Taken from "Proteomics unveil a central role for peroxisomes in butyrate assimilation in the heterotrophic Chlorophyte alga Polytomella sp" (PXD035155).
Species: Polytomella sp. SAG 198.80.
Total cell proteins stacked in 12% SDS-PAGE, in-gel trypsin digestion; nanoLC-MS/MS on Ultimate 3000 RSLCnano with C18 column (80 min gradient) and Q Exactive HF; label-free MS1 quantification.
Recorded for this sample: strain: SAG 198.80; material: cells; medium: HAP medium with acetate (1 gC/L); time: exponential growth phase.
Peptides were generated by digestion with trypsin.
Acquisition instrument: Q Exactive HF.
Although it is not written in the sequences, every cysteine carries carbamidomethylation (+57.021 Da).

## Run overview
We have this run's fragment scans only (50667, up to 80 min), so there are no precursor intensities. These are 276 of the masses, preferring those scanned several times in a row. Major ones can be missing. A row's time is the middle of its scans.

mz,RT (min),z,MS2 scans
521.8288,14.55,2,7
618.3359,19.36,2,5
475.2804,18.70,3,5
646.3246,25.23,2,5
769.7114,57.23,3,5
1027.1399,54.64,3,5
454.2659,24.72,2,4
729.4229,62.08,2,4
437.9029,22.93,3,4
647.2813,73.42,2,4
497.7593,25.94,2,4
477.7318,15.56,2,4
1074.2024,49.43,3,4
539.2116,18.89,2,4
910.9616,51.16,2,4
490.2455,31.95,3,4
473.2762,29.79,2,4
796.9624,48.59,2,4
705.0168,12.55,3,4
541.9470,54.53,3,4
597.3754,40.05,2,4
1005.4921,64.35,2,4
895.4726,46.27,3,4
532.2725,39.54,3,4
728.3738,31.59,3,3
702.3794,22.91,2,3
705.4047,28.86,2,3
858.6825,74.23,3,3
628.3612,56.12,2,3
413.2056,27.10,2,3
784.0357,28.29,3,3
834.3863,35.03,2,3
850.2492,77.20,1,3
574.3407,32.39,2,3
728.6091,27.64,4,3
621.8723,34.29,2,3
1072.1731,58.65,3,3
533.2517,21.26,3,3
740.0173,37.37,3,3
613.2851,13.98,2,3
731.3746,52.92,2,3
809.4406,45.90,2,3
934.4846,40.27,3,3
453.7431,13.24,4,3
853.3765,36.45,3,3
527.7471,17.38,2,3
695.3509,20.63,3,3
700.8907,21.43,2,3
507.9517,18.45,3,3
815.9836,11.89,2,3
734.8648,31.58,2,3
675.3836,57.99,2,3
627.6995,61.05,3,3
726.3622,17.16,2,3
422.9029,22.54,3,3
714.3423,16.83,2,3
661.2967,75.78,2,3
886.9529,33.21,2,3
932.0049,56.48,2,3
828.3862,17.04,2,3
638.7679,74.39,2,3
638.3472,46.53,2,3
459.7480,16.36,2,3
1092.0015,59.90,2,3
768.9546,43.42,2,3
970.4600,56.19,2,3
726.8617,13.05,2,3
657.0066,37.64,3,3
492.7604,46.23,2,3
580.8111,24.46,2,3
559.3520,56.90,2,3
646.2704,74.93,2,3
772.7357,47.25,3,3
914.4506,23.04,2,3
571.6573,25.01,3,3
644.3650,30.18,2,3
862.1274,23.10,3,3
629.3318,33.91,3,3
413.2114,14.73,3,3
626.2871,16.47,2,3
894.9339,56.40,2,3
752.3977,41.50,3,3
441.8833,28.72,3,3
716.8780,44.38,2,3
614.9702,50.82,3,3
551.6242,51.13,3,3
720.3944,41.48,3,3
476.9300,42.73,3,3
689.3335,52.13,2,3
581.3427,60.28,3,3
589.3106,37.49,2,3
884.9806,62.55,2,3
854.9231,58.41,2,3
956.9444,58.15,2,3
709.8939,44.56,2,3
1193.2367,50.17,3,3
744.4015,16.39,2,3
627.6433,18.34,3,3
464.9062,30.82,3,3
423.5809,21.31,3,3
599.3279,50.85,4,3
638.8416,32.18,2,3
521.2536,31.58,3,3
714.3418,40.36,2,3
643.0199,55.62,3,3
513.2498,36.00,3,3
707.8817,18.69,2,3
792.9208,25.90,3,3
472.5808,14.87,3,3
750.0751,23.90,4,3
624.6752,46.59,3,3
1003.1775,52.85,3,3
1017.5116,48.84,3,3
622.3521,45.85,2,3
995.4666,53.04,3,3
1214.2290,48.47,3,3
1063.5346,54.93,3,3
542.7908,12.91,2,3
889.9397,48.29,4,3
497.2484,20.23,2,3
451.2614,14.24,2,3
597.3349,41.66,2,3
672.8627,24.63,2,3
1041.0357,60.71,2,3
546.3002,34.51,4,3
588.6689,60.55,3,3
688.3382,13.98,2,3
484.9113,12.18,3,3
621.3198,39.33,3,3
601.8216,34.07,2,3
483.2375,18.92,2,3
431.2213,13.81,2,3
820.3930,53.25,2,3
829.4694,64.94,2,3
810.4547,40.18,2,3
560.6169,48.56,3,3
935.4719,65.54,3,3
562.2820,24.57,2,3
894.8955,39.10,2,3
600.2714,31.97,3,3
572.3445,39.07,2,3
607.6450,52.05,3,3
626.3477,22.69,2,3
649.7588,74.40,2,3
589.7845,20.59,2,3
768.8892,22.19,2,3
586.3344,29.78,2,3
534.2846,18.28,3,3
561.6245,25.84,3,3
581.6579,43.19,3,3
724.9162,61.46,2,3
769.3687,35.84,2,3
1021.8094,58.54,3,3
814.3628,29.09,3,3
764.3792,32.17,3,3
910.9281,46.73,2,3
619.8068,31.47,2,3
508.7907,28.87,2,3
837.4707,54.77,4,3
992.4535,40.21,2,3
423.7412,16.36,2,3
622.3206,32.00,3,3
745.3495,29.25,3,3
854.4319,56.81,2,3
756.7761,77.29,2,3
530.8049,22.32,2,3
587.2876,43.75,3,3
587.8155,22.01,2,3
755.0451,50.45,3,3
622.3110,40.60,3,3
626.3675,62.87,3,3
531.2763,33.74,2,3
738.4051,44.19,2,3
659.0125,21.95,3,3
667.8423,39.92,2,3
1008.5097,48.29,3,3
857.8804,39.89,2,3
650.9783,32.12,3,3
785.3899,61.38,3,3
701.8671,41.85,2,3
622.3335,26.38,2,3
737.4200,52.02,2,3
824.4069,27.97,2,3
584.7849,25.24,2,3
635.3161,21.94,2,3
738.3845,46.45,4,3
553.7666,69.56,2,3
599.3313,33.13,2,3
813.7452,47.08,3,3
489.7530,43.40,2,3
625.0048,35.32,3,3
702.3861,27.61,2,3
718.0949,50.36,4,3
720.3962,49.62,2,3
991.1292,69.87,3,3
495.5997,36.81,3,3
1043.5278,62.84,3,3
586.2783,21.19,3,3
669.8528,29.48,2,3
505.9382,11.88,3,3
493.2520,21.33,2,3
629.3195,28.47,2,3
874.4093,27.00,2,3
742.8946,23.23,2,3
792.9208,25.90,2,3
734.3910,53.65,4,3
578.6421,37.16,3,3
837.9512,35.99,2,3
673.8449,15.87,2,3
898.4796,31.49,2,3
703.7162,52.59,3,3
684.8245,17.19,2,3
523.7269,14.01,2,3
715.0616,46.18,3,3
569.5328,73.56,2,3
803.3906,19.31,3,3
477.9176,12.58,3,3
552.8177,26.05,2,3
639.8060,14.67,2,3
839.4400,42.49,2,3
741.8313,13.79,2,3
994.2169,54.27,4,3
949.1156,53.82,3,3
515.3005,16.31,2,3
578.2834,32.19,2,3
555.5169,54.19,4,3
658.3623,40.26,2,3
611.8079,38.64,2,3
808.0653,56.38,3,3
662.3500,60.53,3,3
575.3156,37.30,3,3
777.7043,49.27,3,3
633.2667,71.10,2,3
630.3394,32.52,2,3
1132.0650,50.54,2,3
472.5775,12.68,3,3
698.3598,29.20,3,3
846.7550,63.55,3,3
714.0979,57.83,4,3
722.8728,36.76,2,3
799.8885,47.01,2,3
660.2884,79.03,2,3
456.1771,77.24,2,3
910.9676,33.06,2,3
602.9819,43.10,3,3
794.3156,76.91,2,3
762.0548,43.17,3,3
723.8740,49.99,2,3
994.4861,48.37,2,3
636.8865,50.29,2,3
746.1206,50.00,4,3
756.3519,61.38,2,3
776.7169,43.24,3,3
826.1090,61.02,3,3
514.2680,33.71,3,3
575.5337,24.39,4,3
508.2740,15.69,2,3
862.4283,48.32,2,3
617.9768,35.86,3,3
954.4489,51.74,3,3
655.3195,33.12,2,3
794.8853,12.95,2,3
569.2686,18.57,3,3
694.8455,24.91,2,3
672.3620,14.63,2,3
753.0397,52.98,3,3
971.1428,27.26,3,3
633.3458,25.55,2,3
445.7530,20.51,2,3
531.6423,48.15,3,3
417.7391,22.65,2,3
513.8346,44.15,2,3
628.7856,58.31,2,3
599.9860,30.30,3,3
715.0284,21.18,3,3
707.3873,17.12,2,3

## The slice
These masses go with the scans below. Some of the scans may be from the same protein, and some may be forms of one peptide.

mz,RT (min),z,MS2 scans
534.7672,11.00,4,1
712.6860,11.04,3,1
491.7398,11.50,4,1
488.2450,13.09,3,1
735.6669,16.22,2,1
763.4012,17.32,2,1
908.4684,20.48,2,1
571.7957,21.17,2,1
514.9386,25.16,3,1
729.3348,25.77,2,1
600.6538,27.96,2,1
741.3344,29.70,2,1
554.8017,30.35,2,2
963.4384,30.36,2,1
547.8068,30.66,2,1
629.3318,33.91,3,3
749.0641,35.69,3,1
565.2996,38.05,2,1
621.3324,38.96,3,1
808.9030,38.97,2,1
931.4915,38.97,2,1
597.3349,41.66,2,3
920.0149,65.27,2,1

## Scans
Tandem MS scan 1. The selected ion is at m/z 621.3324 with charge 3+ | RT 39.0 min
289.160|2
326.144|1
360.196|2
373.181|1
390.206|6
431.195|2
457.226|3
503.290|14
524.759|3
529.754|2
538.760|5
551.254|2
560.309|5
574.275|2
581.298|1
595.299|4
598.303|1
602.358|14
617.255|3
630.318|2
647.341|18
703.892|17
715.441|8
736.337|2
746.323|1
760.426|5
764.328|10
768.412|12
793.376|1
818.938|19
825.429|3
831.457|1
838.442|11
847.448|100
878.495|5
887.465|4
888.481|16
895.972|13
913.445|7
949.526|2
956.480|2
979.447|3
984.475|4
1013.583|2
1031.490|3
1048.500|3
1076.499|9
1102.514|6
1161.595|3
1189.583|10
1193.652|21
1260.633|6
Annotated peaks: 289.160 y3; 390.206 y4; 503.290 y5; 602.358 y6; 715.441 y7; 878.495 y8; 1193.652 y11; 703.892 y13^2; 768.412 y14^2; 818.938 y15^2; 847.448 y16^2; 895.972 y17^2; 913.445 b9; 457.226 b9^2; 984.475 b10; 574.275 b11^2; 1260.633 b12; 373.181 y4-NH3; 838.442 y16-H2O^2; 887.465 y17-NH3^2; 956.480 a10
Assignment: APGTEGRPFAYLVLTGGR (firm)
Another precursor seems to contribute: STHYQFPIGAISSIANR/3 at m/z 621.32, with 326.144 b3; 360.196 y3; 560.309 y5; 647.341 y6; 760.426 y7; 764.328 b6; 831.457 y8; 888.481 y9; 1031.490 b9; 1102.514 b10

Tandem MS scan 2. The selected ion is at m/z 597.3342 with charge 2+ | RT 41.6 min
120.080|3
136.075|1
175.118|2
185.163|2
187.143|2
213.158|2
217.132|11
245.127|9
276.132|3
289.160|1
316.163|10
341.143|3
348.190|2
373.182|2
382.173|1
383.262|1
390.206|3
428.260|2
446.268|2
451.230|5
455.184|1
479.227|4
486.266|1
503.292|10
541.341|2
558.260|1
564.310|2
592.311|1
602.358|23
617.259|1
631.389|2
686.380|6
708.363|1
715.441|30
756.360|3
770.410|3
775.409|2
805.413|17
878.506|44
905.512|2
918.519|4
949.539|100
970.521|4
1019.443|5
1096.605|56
Relative to scan 1, the neutral mass is about 668.32 Da lighter. The peaks in common include that scan's y3, y4, y5, y6, y7 and y8. Moved by the same mass: scan 1's b9 to 245.127 (b2 here), b12 to 592.311 (b5 here).
Annotated peaks: 175.118 y1; 289.160 y3; 390.206 y4; 503.292 y5; 602.358 y6; 715.441 y7; 878.506 y8; 949.539 y9; 1096.605 y10; 245.127 b2; 316.163 b3; 479.227 b4; 592.311 b5; 905.512 b8; 373.182 y4-NH3; 486.266 y5-NH3; 217.132 a2; 451.230 a4; 564.310 a5; 185.163 internal LV-CO; 213.158 internal LV; 348.190 internal AYL; 382.173 internal FAY; 120.080 imm(F); 136.075 imm(Y)
Assignment: PFAYLVLTGGR (firm)

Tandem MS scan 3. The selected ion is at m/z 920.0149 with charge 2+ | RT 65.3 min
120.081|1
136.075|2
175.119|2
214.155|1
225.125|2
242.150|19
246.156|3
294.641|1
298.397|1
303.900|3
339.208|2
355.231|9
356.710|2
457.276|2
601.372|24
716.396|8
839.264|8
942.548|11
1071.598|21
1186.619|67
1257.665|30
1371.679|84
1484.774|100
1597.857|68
Annotated peaks: 175.119 y1; 246.156 y2; 601.372 y5; 716.396 y6; 942.548 y8; 1071.598 y9; 1186.619 y10; 1257.665 y11; 1484.774 y13; 1597.857 y14; 242.150 b2; 355.231 b3; 225.125 b2-NH3; 214.155 a2
Assignment: IQILNADELLDLLEAR (firm)

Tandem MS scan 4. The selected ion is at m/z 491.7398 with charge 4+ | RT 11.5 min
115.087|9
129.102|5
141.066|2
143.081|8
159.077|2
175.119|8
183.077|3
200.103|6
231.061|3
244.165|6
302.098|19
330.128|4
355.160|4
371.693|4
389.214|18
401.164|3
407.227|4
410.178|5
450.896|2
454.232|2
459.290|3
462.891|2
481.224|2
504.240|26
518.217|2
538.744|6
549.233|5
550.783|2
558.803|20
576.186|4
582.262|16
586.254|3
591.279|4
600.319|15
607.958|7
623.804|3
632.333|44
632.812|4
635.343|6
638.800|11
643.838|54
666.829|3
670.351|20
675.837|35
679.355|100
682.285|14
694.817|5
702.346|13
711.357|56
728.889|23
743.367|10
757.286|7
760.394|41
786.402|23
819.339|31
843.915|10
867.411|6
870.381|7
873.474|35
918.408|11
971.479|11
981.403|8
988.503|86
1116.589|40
Annotated peaks: 175.119 y1; 389.214 y3; 504.240 y4; 632.333 y5; 760.394 y6; 873.474 y7; 988.503 y8; 1116.589 y9; 558.803 y9^2; 675.837 y11^2; 450.896 y11^3; 711.357 y12^2; 607.958 y16^3; 143.081 b2; 743.367 y6-NH3; 371.693 y6-H2O^2; 971.479 y8-NH3; 623.804 y10-NH3^2; 643.838 y11-CH4SO^2; 666.829 y11-H2O^2; 679.355 y12-CH4SO^2; 702.346 y12-H2O^2; 867.411 y15-NH3^2; 115.087 a2; 141.066 internal AS-H2O; 159.077 internal AS; 231.061 internal DD; 302.098 internal ADD; 330.128 internal DDV; 401.164 internal ADDV
Assignment: AAADDVASM[Oxidation]KDIQKDVDR (firm)
Another precursor seems to contribute: AQLSGTVHCDYPK/3 at m/z 492.57, with 200.103 b2; 244.165 y2; 407.227 y3; 682.285 y5; 819.339 y6; 918.408 y7

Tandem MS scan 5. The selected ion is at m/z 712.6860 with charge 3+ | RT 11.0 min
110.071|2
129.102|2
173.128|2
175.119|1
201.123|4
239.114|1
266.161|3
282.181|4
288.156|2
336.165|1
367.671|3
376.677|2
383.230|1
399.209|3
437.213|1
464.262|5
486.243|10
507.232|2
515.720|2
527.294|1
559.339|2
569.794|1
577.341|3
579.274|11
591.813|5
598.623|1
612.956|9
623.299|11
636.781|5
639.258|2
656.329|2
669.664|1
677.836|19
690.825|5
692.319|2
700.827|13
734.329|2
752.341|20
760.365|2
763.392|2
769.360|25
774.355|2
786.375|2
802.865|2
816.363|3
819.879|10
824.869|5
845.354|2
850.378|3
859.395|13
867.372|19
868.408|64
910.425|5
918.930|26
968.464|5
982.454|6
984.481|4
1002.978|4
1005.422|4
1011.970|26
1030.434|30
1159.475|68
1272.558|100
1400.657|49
Annotated peaks: 175.119 y1; 399.209 y3; 486.243 y4; 623.299 y5; 752.341 y6; 376.677 y6^2; 867.372 y7; 1030.434 y8; 515.720 y8^2; 1159.475 y9; 1272.558 y10; 636.781 y10^2; 1400.657 y11; 700.827 y11^2; 769.360 y12^2; 819.879 y13^2; 868.408 y14^2; 918.930 y15^2; 612.956 y15^3; 968.464 y16^2; 1011.970 y17^2; 201.123 b2; 734.329 y6-H2O; 367.671 y6-H2O^2; 692.319 y11-NH3^2; 760.365 y12-H2O^2; 859.395 y14-H2O^2; 910.425 y15-NH3^2; 1002.978 y17-H2O^2; 282.181 b3-H2O; 383.230 b4-H2O; 173.128 a2; 239.114 internal TH; 266.161 internal HK; 288.156 internal SVT; 336.165 internal PTH; 437.213 internal TPTH; 464.262 internal PTHK; 577.341 internal PTHKI; 110.071 imm(H)
Assignment: LSVTPTHKIEYDEHSHSR (firm)

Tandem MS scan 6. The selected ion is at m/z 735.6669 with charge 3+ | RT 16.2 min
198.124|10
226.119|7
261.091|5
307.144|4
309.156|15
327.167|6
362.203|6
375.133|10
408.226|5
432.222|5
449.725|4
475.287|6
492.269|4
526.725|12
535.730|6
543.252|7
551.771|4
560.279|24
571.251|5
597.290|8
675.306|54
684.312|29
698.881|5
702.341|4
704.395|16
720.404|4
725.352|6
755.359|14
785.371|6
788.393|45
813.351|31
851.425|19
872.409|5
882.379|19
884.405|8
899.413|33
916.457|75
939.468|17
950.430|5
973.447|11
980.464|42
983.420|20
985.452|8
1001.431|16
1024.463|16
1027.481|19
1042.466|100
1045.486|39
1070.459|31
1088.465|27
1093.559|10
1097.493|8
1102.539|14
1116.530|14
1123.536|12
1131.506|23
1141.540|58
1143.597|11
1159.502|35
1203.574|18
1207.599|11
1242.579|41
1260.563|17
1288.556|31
Annotated peaks: 432.222 y3; 560.279 y4; 675.306 y5; 788.393 y6; 916.457 y7; 1045.486 y8; 1116.530 y9; 1203.574 y10; 1024.463 y17^2; 684.312 b5; 813.351 b6; 1001.431 b8; 1088.465 b9; 1159.502 b10; 1288.556 b11; 543.252 y4-NH3; 899.413 y7-NH3; 449.725 y7-H2O^2; 1027.481 y8-H2O; 882.379 b7-H2O; 983.420 b8-H2O; 1070.459 b9-H2O; 535.730 b9-H2O^2; 571.251 b10-H2O^2; 1131.506 a10
Assignment: RPEWDESTSAEQLDQQER picked at isotope +1 (firm)

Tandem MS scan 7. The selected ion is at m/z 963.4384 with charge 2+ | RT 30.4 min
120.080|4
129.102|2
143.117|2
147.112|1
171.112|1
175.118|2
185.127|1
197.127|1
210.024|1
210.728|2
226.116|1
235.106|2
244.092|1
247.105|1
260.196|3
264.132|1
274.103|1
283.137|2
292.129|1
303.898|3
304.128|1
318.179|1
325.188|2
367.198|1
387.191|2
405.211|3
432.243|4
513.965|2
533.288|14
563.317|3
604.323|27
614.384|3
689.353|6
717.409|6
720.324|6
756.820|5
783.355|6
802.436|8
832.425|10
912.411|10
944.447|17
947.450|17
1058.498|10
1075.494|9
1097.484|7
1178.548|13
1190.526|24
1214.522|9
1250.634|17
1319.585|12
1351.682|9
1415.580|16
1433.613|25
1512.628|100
Annotated peaks: 147.112 y1; 260.196 y2; 432.243 y4; 533.288 y5; 604.323 y6; 717.409 y7; 832.425 y8; 947.450 y9; 1319.585 y12; 1433.613 y13; 171.112 b2; 318.179 b3; 405.211 b4; 129.102 y1-H2O; 1058.498 y10-NH3; 143.117 a2; 274.103 internal TGD; 120.080 imm(F)
Assignment: GIFSSNEDQDDIATGDLK picked at isotope +1 (good)

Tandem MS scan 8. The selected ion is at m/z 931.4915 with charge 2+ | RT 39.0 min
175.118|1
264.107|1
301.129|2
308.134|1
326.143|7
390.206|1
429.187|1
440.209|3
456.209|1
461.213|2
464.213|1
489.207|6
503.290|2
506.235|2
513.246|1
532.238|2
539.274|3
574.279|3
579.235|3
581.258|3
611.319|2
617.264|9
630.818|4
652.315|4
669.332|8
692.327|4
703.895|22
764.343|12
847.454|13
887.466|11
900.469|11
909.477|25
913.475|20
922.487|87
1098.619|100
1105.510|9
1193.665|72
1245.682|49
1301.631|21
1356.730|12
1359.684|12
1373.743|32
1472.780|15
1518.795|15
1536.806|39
Same neutral mass as scan 1, in a different charge state and at about the same time. Recurring here: that scan's b11^2, y4, y5, y11, y13^2 and y16^2.
Annotated peaks: 175.118 y1; 390.206 y4; 503.290 y5; 1193.665 y11; 703.895 y13^2; 847.454 y16^2; 456.209 b5; 669.332 b7; 574.279 b11^2; 630.818 b12^2; 1359.684 b13; 1472.780 b14; 1518.795 y14-NH3; 887.466 y17-NH3^2; 652.315 b7-NH3; 922.487 precursor-H2O^2
Assignment: APGTEGRPFAYLVLTGGR (good)

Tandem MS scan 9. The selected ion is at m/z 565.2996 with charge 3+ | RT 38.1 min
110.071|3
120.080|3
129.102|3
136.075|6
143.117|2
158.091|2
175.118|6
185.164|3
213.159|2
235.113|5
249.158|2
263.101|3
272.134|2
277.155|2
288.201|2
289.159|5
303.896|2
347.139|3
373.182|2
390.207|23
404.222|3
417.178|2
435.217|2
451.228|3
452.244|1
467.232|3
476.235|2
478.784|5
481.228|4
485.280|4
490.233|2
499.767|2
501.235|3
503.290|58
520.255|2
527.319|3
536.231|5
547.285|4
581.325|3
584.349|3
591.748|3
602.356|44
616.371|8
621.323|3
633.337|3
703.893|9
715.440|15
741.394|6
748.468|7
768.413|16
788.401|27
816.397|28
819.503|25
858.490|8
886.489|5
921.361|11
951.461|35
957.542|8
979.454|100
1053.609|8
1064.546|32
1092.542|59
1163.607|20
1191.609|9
Relative to scan 8, this peptide measures about 168.09 Da lighter. Shared peaks include that scan's y1, y4, y5 and y13^2. Moved by the same mass, divided by the ion's charge: scan 8's b7 to 501.235 (b5 here), b11^2 to 490.233 (b9^2 here), b13 to 1191.609 (b11 here).
Annotated peaks: 175.118 y1; 289.159 y3; 390.207 y4; 503.290 y5; 602.356 y6; 715.440 y7; 703.893 y13^2; 768.413 y14^2; 501.235 b5; 373.182 b7^2; 816.397 b8; 979.454 b9; 490.233 b9^2; 1092.542 b10; 1191.609 b11; 158.091 y1-NH3; 272.134 y3-NH3; 485.280 y5-H2O; 584.349 y6-H2O; 481.228 b9-H2O^2; 788.401 a8; 951.461 a9; 1064.546 a10; 1163.607 a11; 185.164 internal LV-CO; 213.159 internal LV; 120.080 imm(F); 136.075 imm(Y)
Assignment: GTEGRPFAYLVLTGGR (firm)

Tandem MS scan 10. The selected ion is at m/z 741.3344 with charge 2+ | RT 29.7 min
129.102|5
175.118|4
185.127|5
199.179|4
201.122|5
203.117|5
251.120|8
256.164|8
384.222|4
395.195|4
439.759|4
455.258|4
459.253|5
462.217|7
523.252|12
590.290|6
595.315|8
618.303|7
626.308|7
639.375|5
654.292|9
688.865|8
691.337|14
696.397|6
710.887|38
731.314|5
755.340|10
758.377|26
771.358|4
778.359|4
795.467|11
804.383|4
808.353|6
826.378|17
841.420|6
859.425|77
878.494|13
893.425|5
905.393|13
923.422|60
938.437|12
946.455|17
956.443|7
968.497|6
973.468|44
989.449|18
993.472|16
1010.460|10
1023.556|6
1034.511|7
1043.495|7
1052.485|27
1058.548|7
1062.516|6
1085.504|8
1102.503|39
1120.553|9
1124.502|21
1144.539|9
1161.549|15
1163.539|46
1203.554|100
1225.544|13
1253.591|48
Annotated peaks: 175.118 y1; 595.315 y5; 758.377 y6; 859.425 y7; 973.468 y8; 1102.503 y9; 1203.554 y10; 841.420 y7-H2O; 956.443 y8-NH3; 251.120 a2
Assignment: FMTENTYSSFVR (firm)

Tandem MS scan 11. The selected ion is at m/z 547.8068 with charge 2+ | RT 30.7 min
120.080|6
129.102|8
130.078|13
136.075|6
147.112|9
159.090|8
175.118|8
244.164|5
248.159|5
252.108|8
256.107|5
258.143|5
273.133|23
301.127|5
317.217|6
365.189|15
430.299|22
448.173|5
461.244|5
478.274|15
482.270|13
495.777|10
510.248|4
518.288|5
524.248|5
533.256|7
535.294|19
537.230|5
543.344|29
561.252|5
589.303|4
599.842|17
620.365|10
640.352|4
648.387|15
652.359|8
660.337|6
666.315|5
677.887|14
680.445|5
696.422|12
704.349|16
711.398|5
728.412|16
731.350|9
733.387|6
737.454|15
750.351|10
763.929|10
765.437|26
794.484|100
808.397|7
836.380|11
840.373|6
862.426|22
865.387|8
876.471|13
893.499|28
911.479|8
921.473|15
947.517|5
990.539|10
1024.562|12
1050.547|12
Annotated peaks: none made
Assignment: unknown

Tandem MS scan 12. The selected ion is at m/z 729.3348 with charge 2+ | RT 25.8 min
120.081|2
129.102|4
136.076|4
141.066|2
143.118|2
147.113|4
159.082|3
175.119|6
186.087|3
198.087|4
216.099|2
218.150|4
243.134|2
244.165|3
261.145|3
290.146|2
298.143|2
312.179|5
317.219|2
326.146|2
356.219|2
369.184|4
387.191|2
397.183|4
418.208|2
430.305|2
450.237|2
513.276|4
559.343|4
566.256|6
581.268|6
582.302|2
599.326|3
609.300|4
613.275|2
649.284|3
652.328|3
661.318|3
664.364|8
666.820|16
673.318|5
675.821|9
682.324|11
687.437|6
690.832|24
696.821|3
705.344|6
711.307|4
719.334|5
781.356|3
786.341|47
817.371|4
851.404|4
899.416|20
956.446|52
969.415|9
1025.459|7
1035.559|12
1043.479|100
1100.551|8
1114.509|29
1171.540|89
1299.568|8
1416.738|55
Annotated peaks: 175.119 y1; 290.146 y2; 566.256 y4; 786.341 y6; 956.446 y8; 1043.479 y9; 1114.509 y10; 1171.540 y11; 216.099 b3; 711.307 y5-H2O; 1025.459 y9-H2O; 613.275 y12-NH3^2; 141.066 b2-H2O; 198.087 b3-H2O; 326.146 b5-H2O; 397.183 b6-H2O; 186.087 internal GAG; 120.081 imm(F); 136.076 imm(Y)
Assignment: GTGAGASGLGYFEDR (firm)

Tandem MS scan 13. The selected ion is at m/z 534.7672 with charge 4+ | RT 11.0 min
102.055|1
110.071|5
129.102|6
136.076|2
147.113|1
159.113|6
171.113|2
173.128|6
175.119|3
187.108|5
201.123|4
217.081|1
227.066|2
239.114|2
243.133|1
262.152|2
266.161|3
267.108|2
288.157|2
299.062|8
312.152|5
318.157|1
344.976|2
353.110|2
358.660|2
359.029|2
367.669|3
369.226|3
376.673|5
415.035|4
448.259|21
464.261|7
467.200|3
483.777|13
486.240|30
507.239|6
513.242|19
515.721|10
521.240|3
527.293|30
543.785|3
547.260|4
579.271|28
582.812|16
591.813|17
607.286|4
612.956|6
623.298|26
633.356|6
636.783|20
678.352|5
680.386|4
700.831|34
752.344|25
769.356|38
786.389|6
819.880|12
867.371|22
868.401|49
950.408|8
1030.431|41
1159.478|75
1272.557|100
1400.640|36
Same neutral mass as scan 5, in a different charge state and at about the same time. Recurring here: scan 5's y10, y10^2, y11, y11^2, y12^2, y13^2, y14^2 and y15^3.
Annotated peaks: 175.119 y1; 262.152 y2; 486.240 y4; 623.298 y5; 312.152 y5^2; 752.344 y6; 376.673 y6^2; 867.371 y7; 1030.431 y8; 515.721 y8^2; 1159.478 y9; 1272.557 y10; 636.783 y10^2; 1400.640 y11; 700.831 y11^2; 769.356 y12^2; 513.242 y12^3; 819.880 y13^2; 868.401 y14^2; 579.271 y14^3; 612.956 y15^3; 201.123 b2; 367.669 y6-H2O^2; 173.128 a2; 159.113 internal SV-CO; 187.108 internal SV; 239.114 internal TH; 243.133 internal IE; 266.161 internal HK; 267.108 internal EH; 288.157 internal SVT; 464.261 internal PTHK; 102.055 imm(E); 110.071 imm(H); 136.076 imm(Y)
Assignment: LSVTPTHKIEYDEHSHSR (firm)

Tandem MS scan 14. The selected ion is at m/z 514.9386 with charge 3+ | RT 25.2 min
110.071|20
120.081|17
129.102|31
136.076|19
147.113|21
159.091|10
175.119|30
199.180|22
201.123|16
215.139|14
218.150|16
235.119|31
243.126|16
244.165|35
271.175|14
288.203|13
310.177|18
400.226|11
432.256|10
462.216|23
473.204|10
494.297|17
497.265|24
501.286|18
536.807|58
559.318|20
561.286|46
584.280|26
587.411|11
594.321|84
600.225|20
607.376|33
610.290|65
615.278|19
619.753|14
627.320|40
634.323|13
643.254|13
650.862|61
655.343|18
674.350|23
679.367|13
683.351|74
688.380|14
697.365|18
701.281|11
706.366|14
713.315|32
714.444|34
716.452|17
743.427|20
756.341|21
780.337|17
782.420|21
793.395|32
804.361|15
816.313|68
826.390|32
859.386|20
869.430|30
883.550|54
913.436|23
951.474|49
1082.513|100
Annotated peaks: 147.113 y1; 218.150 y2; 462.216 y4; 561.286 y5; 951.474 y9; 1082.513 y10; 610.290 y11^2; 706.366 b7; 869.430 b8; 129.102 y1-H2O; 201.123 y2-NH3; 199.180 a2; 110.071 imm(H); 136.076 imm(Y)
Assignment: ILPHMGGYIVEDAK (firm)

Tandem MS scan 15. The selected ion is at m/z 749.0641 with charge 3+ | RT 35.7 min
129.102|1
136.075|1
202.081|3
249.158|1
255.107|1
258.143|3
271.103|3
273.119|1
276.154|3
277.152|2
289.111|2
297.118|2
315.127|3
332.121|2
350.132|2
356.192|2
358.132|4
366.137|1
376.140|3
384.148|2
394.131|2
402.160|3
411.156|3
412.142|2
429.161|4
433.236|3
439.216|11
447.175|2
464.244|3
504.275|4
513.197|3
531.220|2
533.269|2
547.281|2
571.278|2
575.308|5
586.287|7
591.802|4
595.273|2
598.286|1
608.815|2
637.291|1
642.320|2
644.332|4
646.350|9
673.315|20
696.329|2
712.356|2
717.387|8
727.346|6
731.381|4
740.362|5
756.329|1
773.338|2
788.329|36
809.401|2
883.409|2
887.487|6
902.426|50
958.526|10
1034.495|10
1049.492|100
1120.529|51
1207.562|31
Annotated peaks: 433.236 y4; 504.275 y5; 575.308 y6; 717.387 y8; 887.487 y10; 958.526 y11; 277.152 b2; 547.281 b5; 646.350 b6; 129.102 y1-H2O; 249.158 a2; 136.075 imm(Y)
Assignment: IYAQAVTLGANNAAVAAAAAAQSK (good)
Another precursor seems to contribute: SSNSAFLDSFYEK/2 at m/z 747.84, with 276.154 y2; 289.111 b3; 376.140 b4; 439.216 y3; 673.315 y5

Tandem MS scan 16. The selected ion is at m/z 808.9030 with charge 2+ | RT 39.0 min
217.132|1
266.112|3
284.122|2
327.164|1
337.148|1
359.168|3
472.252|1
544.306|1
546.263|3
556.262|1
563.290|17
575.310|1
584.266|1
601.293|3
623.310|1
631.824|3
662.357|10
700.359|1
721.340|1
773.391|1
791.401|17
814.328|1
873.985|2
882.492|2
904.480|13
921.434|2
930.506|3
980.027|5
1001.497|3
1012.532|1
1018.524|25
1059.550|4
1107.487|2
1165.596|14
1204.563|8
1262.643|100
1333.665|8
Annotated peaks: 563.290 y4; 662.357 y5; 791.401 y6; 904.480 y7; 1018.524 y8; 1165.596 y9; 1262.643 y10; 631.824 y10^2; 284.122 b3; 546.263 y4-NH3; 773.391 y6-H2O; 1001.497 y8-NH3; 623.310 y10-NH3^2; 266.112 b3-H2O; 337.148 b4-H2O; 359.168 internal PFN; 472.252 internal PFNL; 601.293 internal PFNLE; 700.359 internal PFNLEV
Assignment: EGPAPFNLEVPQYR (firm)

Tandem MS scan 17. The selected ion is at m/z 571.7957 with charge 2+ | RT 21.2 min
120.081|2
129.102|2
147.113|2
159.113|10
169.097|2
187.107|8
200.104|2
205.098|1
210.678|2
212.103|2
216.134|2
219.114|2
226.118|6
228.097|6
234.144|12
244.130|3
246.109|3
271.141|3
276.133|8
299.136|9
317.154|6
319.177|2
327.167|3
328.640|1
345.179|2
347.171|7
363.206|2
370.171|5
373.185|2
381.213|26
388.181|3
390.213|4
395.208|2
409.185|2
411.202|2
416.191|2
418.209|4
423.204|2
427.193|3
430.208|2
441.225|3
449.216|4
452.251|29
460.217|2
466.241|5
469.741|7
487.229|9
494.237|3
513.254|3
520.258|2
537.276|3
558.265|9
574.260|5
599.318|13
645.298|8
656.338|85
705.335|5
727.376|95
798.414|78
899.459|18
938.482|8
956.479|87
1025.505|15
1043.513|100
Annotated peaks: 147.113 y1; 234.144 y2; 381.213 y3; 452.251 y4; 599.318 y5; 656.338 y6; 727.376 y7; 798.414 y8; 899.459 y9; 956.479 y10; 1043.513 y11; 187.107 b2; 244.130 b3; 345.179 b4; 129.102 y1-H2O; 363.206 y3-H2O; 441.225 y9-H2O^2; 469.741 y10-H2O^2; 1025.505 y11-H2O; 513.254 y11-H2O^2; 169.097 b2-H2O; 226.118 b3-H2O; 327.167 b4-H2O; 159.113 a2; 216.134 a3; 200.104 internal AAG; 205.098 internal GF; 219.114 internal FA; 228.097 internal SGT-H2O; 246.109 internal SGT; 276.133 internal AGF; 347.171 internal AAGF; 423.204 internal GFAF; 120.081 imm(F)
Assignment: VSGTAAGFAFSK (firm)

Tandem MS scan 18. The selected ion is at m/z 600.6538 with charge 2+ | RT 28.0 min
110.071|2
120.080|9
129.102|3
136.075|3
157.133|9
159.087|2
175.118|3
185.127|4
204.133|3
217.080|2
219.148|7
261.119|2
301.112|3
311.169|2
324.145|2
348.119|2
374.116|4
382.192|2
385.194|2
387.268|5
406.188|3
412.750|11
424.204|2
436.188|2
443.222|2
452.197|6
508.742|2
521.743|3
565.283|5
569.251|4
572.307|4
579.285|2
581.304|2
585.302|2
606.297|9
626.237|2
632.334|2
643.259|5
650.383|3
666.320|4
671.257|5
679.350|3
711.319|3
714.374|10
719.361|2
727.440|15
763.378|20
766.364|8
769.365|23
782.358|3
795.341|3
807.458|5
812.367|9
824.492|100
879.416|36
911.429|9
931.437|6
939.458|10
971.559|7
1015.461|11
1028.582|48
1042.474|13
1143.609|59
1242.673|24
Annotated peaks: none made
Assignment: not identified

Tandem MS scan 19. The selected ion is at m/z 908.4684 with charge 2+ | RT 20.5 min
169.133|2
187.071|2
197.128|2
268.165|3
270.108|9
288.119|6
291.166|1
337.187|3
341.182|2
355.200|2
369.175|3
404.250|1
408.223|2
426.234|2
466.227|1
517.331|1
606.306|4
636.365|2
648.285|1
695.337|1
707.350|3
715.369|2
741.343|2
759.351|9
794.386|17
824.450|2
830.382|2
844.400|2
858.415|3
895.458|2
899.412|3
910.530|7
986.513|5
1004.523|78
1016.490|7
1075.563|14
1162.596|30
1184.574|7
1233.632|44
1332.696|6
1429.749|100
Annotated peaks: 606.306 y6; 707.350 y7; 794.386 y8; 1004.523 y10; 1075.563 y11; 1162.596 y12; 1233.632 y13; 1332.696 y14; 1429.749 y15; 715.369 y15^2; 187.071 b2; 288.119 b3; 986.513 y10-H2O; 270.108 b3-H2O; 369.175 b4-H2O; 466.227 b5-H2O; 169.133 internal VP-CO; 197.128 internal VP; 268.165 internal PVA; 426.234 internal PVASA
Assignment: GETVPVASAPISTGTSDVK (firm)

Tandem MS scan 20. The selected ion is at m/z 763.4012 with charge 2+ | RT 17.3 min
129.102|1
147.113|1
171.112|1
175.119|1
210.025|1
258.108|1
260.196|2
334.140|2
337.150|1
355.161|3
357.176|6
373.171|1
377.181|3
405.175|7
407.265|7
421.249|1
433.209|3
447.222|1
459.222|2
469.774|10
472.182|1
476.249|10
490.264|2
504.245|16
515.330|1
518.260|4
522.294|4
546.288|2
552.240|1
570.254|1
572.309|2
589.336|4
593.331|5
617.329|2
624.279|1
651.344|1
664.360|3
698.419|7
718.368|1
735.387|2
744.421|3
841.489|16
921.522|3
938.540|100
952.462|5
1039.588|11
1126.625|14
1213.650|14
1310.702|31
Annotated peaks: 175.119 y1; 515.330 y4; 841.489 y8; 421.249 y8^2; 938.540 y9; 469.774 y9^2; 1039.588 y10; 1126.625 y11; 1213.650 y12; 1310.702 y13; 921.522 y9-NH3; 570.254 b6-H2O; 373.171 internal TPSS
Assignment: NTPSSTPPSAAQVLR (firm)

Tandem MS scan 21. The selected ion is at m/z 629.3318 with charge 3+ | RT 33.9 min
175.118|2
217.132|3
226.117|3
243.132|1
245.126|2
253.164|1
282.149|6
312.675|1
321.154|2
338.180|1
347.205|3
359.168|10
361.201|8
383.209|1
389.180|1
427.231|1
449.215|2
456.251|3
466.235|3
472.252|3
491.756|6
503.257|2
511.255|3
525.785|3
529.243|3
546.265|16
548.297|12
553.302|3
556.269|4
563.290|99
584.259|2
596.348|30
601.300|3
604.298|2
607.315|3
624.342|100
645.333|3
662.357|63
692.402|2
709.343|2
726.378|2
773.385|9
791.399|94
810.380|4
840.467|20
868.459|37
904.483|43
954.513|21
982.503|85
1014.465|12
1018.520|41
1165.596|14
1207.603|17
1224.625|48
Compared with scan 16, the neutral mass is about 269.18 Da heavier. The peaks in common include scan 16's y4, y5, y6, y7, y8 and y9. Moved by the same mass: scan 16's b3 to 553.302 (b5 here).
Annotated peaks: 175.118 y1; 338.180 y2; 466.235 y3; 563.290 y4; 282.149 y4^2; 662.357 y5; 791.399 y6; 904.483 y7; 1018.520 y8; 1165.596 y9; 456.251 b4; 553.302 b5; 624.342 b6; 312.675 b6^2; 361.201 b7^2; 868.459 b8; 982.503 b9; 491.756 b9^2; 548.297 b10^2; 1224.625 b11; 321.154 y2-NH3; 449.215 y3-NH3; 546.265 y4-NH3; 645.333 y5-NH3; 773.385 y6-H2O; 253.164 b2-NH3; 607.315 b6-NH3; 1207.603 b11-NH3; 604.298 b11-NH3^2; 596.348 a6; 840.467 a8; 954.513 a9; 217.132 internal PF-CO; 226.117 internal PQ; 243.132 internal LE; 245.126 internal PF; 359.168 internal PFN; 389.180 internal PQY; 472.252 internal PFNL
Assignment: IREGPAPFNLEVPQYR (firm)

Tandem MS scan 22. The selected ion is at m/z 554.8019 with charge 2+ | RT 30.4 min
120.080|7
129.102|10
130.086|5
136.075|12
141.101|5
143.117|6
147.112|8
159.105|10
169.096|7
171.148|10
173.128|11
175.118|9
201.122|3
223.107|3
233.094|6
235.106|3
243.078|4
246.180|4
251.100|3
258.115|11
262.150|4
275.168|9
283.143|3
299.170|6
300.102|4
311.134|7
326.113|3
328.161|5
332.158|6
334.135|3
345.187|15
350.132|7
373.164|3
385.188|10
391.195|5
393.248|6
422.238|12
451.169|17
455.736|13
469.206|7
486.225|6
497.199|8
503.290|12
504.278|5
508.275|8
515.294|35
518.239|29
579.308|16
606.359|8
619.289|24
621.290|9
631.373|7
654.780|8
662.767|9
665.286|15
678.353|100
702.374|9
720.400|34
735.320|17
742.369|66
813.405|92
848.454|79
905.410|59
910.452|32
Annotated peaks: 147.112 y1; 275.168 y3; 422.238 y4; 606.359 y6; 720.400 y7; 129.102 y1-H2O; 130.086 y1-NH3; 201.122 y2-NH3; 120.080 imm(F)
Assignment: SSTINALFGAK (good)

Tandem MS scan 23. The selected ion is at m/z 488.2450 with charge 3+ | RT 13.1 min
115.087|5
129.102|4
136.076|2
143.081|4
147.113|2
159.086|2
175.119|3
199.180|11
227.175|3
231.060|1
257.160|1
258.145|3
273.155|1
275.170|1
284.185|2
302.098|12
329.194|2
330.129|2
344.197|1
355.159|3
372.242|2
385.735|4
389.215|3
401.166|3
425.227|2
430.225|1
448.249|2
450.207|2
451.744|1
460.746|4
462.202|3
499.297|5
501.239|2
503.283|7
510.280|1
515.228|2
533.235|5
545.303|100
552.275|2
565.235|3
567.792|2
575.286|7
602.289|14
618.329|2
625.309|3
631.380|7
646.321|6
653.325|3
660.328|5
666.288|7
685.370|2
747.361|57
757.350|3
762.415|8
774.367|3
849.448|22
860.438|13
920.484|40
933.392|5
Against scan 4, this peptide measures about 501.22 Da lighter. The peaks in common include scan 4's b2. Moved by the same mass, divided by the ion's charge: scan 4's y11^2 to 425.227 (y7^2 here), y12^2 to 460.746 (y8^2 here).
Annotated peaks: 147.113 y1; 275.170 y2; 503.283 y4; 631.380 y5; 762.415 y6; 849.448 y7; 425.227 y7^2; 920.484 y8; 460.746 y8^2; 510.280 y9^2; 567.792 y10^2; 625.309 y11^2; 143.081 b2; 129.102 y1-H2O; 257.160 y2-H2O; 258.145 y2-NH3; 451.744 y8-H2O^2; 115.087 a2; 302.098 internal ADD; 330.129 internal DDV; 401.166 internal ADDV; 462.202 internal SMKD
Assignment: AAADDVASMKDIQK (firm)

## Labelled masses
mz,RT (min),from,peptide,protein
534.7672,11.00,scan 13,LSVTPTHKIEYDEHSHSR,"Cytochrome b-c1 complex subunit Rieske, mitochondrial (A0A7S0UN45)"
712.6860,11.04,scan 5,LSVTPTHKIEYDEHSHSR,"Cytochrome b-c1 complex subunit Rieske, mitochondrial (A0A7S0UN45)"
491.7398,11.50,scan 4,AAADDVASM[Oxidation]KDIQKDVDR,"Cytochrome b-c1 complex subunit Rieske, mitochondrial (A0A7S0UN45)"
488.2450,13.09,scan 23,AAADDVASMKDIQK,"Cytochrome b-c1 complex subunit Rieske, mitochondrial (A0A7S0UN45)"
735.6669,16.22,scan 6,RPEWDESTSAEQLDQQER picked at isotope +1,G domain-containing protein (A0A7S0YSZ5)
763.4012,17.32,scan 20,NTPSSTPPSAAQVLR,G domain-containing protein (A0A7S0YSZ5)
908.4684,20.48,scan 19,GETVPVASAPISTGTSDVK,ZN622/Rei1/Reh1 zinc finger C2H2-type domain-containing protein (A0A7S0UW75)
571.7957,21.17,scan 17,VSGTAAGFAFSK,Cytochrome c domain-containing protein (A0A7S0UK03)
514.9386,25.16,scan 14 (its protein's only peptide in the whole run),ILPHMGGYIVEDAK,Uncharacterized protein (A0A7S0UL89) (rests on one peptide)
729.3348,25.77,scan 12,GTGAGASGLGYFEDR,G domain-containing protein (A0A7S0YSZ5)
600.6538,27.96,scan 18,no label,-
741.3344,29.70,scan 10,FMTENTYSSFVR,ZN622/Rei1/Reh1 zinc finger C2H2-type domain-containing protein (A0A7S0UW75)
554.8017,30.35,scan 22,SSTINALFGAK,G domain-containing protein (A0A7S0YSZ5)
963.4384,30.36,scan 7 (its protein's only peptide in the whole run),GIFSSNEDQDDIATGDLK picked at isotope +1,TAP42-like protein (A0A7S0UMY0) (rests on one peptide)
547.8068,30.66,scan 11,no label,-
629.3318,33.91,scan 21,IREGPAPFNLEVPQYR,"Cytochrome b-c1 complex subunit Rieske, mitochondrial (A0A7S0UN45)"
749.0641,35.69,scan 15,IYAQAVTLGANNAAVAAAAAAQSK,ZN622/Rei1/Reh1 zinc finger C2H2-type domain-containing protein (A0A7S0UW75)
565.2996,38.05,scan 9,GTEGRPFAYLVLTGGR,"Cytochrome b-c1 complex subunit Rieske, mitochondrial (A0A7S0UN45)"
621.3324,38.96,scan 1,APGTEGRPFAYLVLTGGR,"Cytochrome b-c1 complex subunit Rieske, mitochondrial (A0A7S0UN45)"
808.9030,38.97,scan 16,EGPAPFNLEVPQYR,"Cytochrome b-c1 complex subunit Rieske, mitochondrial (A0A7S0UN45)"
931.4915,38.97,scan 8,APGTEGRPFAYLVLTGGR,"Cytochrome b-c1 complex subunit Rieske, mitochondrial (A0A7S0UN45)"
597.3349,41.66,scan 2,PFAYLVLTGGR,"Cytochrome b-c1 complex subunit Rieske, mitochondrial (A0A7S0UN45)"
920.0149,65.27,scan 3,IQILNADELLDLLEAR,G domain-containing protein (A0A7S0YSZ5)

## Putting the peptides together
- Scans 1, 2, 4, 5, 8, 9, 13, 16, 21 and 23: 8 peptides of Cytochrome b-c1 complex subunit Rieske, mitochondrial (PPAR00522_LOCUS325, A0A7S0UN45, Polytomella parva). These scans cover residues 65-82, 84-101, 166-183 and 228-243 of its 253 residues.
- Scans 3, 6, 12, 20 and 22: 5 peptides of G domain-containing protein (PPAR00522_LOCUS21345, A0A7S0YSZ5, Polytomella parva). These scans cover residues 27-41, 119-136, 446-461, 496-506 and 592-606 of its 677 residues.
- Scans 10, 15 and 19: 3 peptides of ZN622/Rei1/Reh1 zinc finger C2H2-type domain-containing protein (PPAR00522_LOCUS10025, A0A7S0UW75, Polytomella parva). These scans cover residues 78-89, 115-133 and 441-464 of its 500 residues.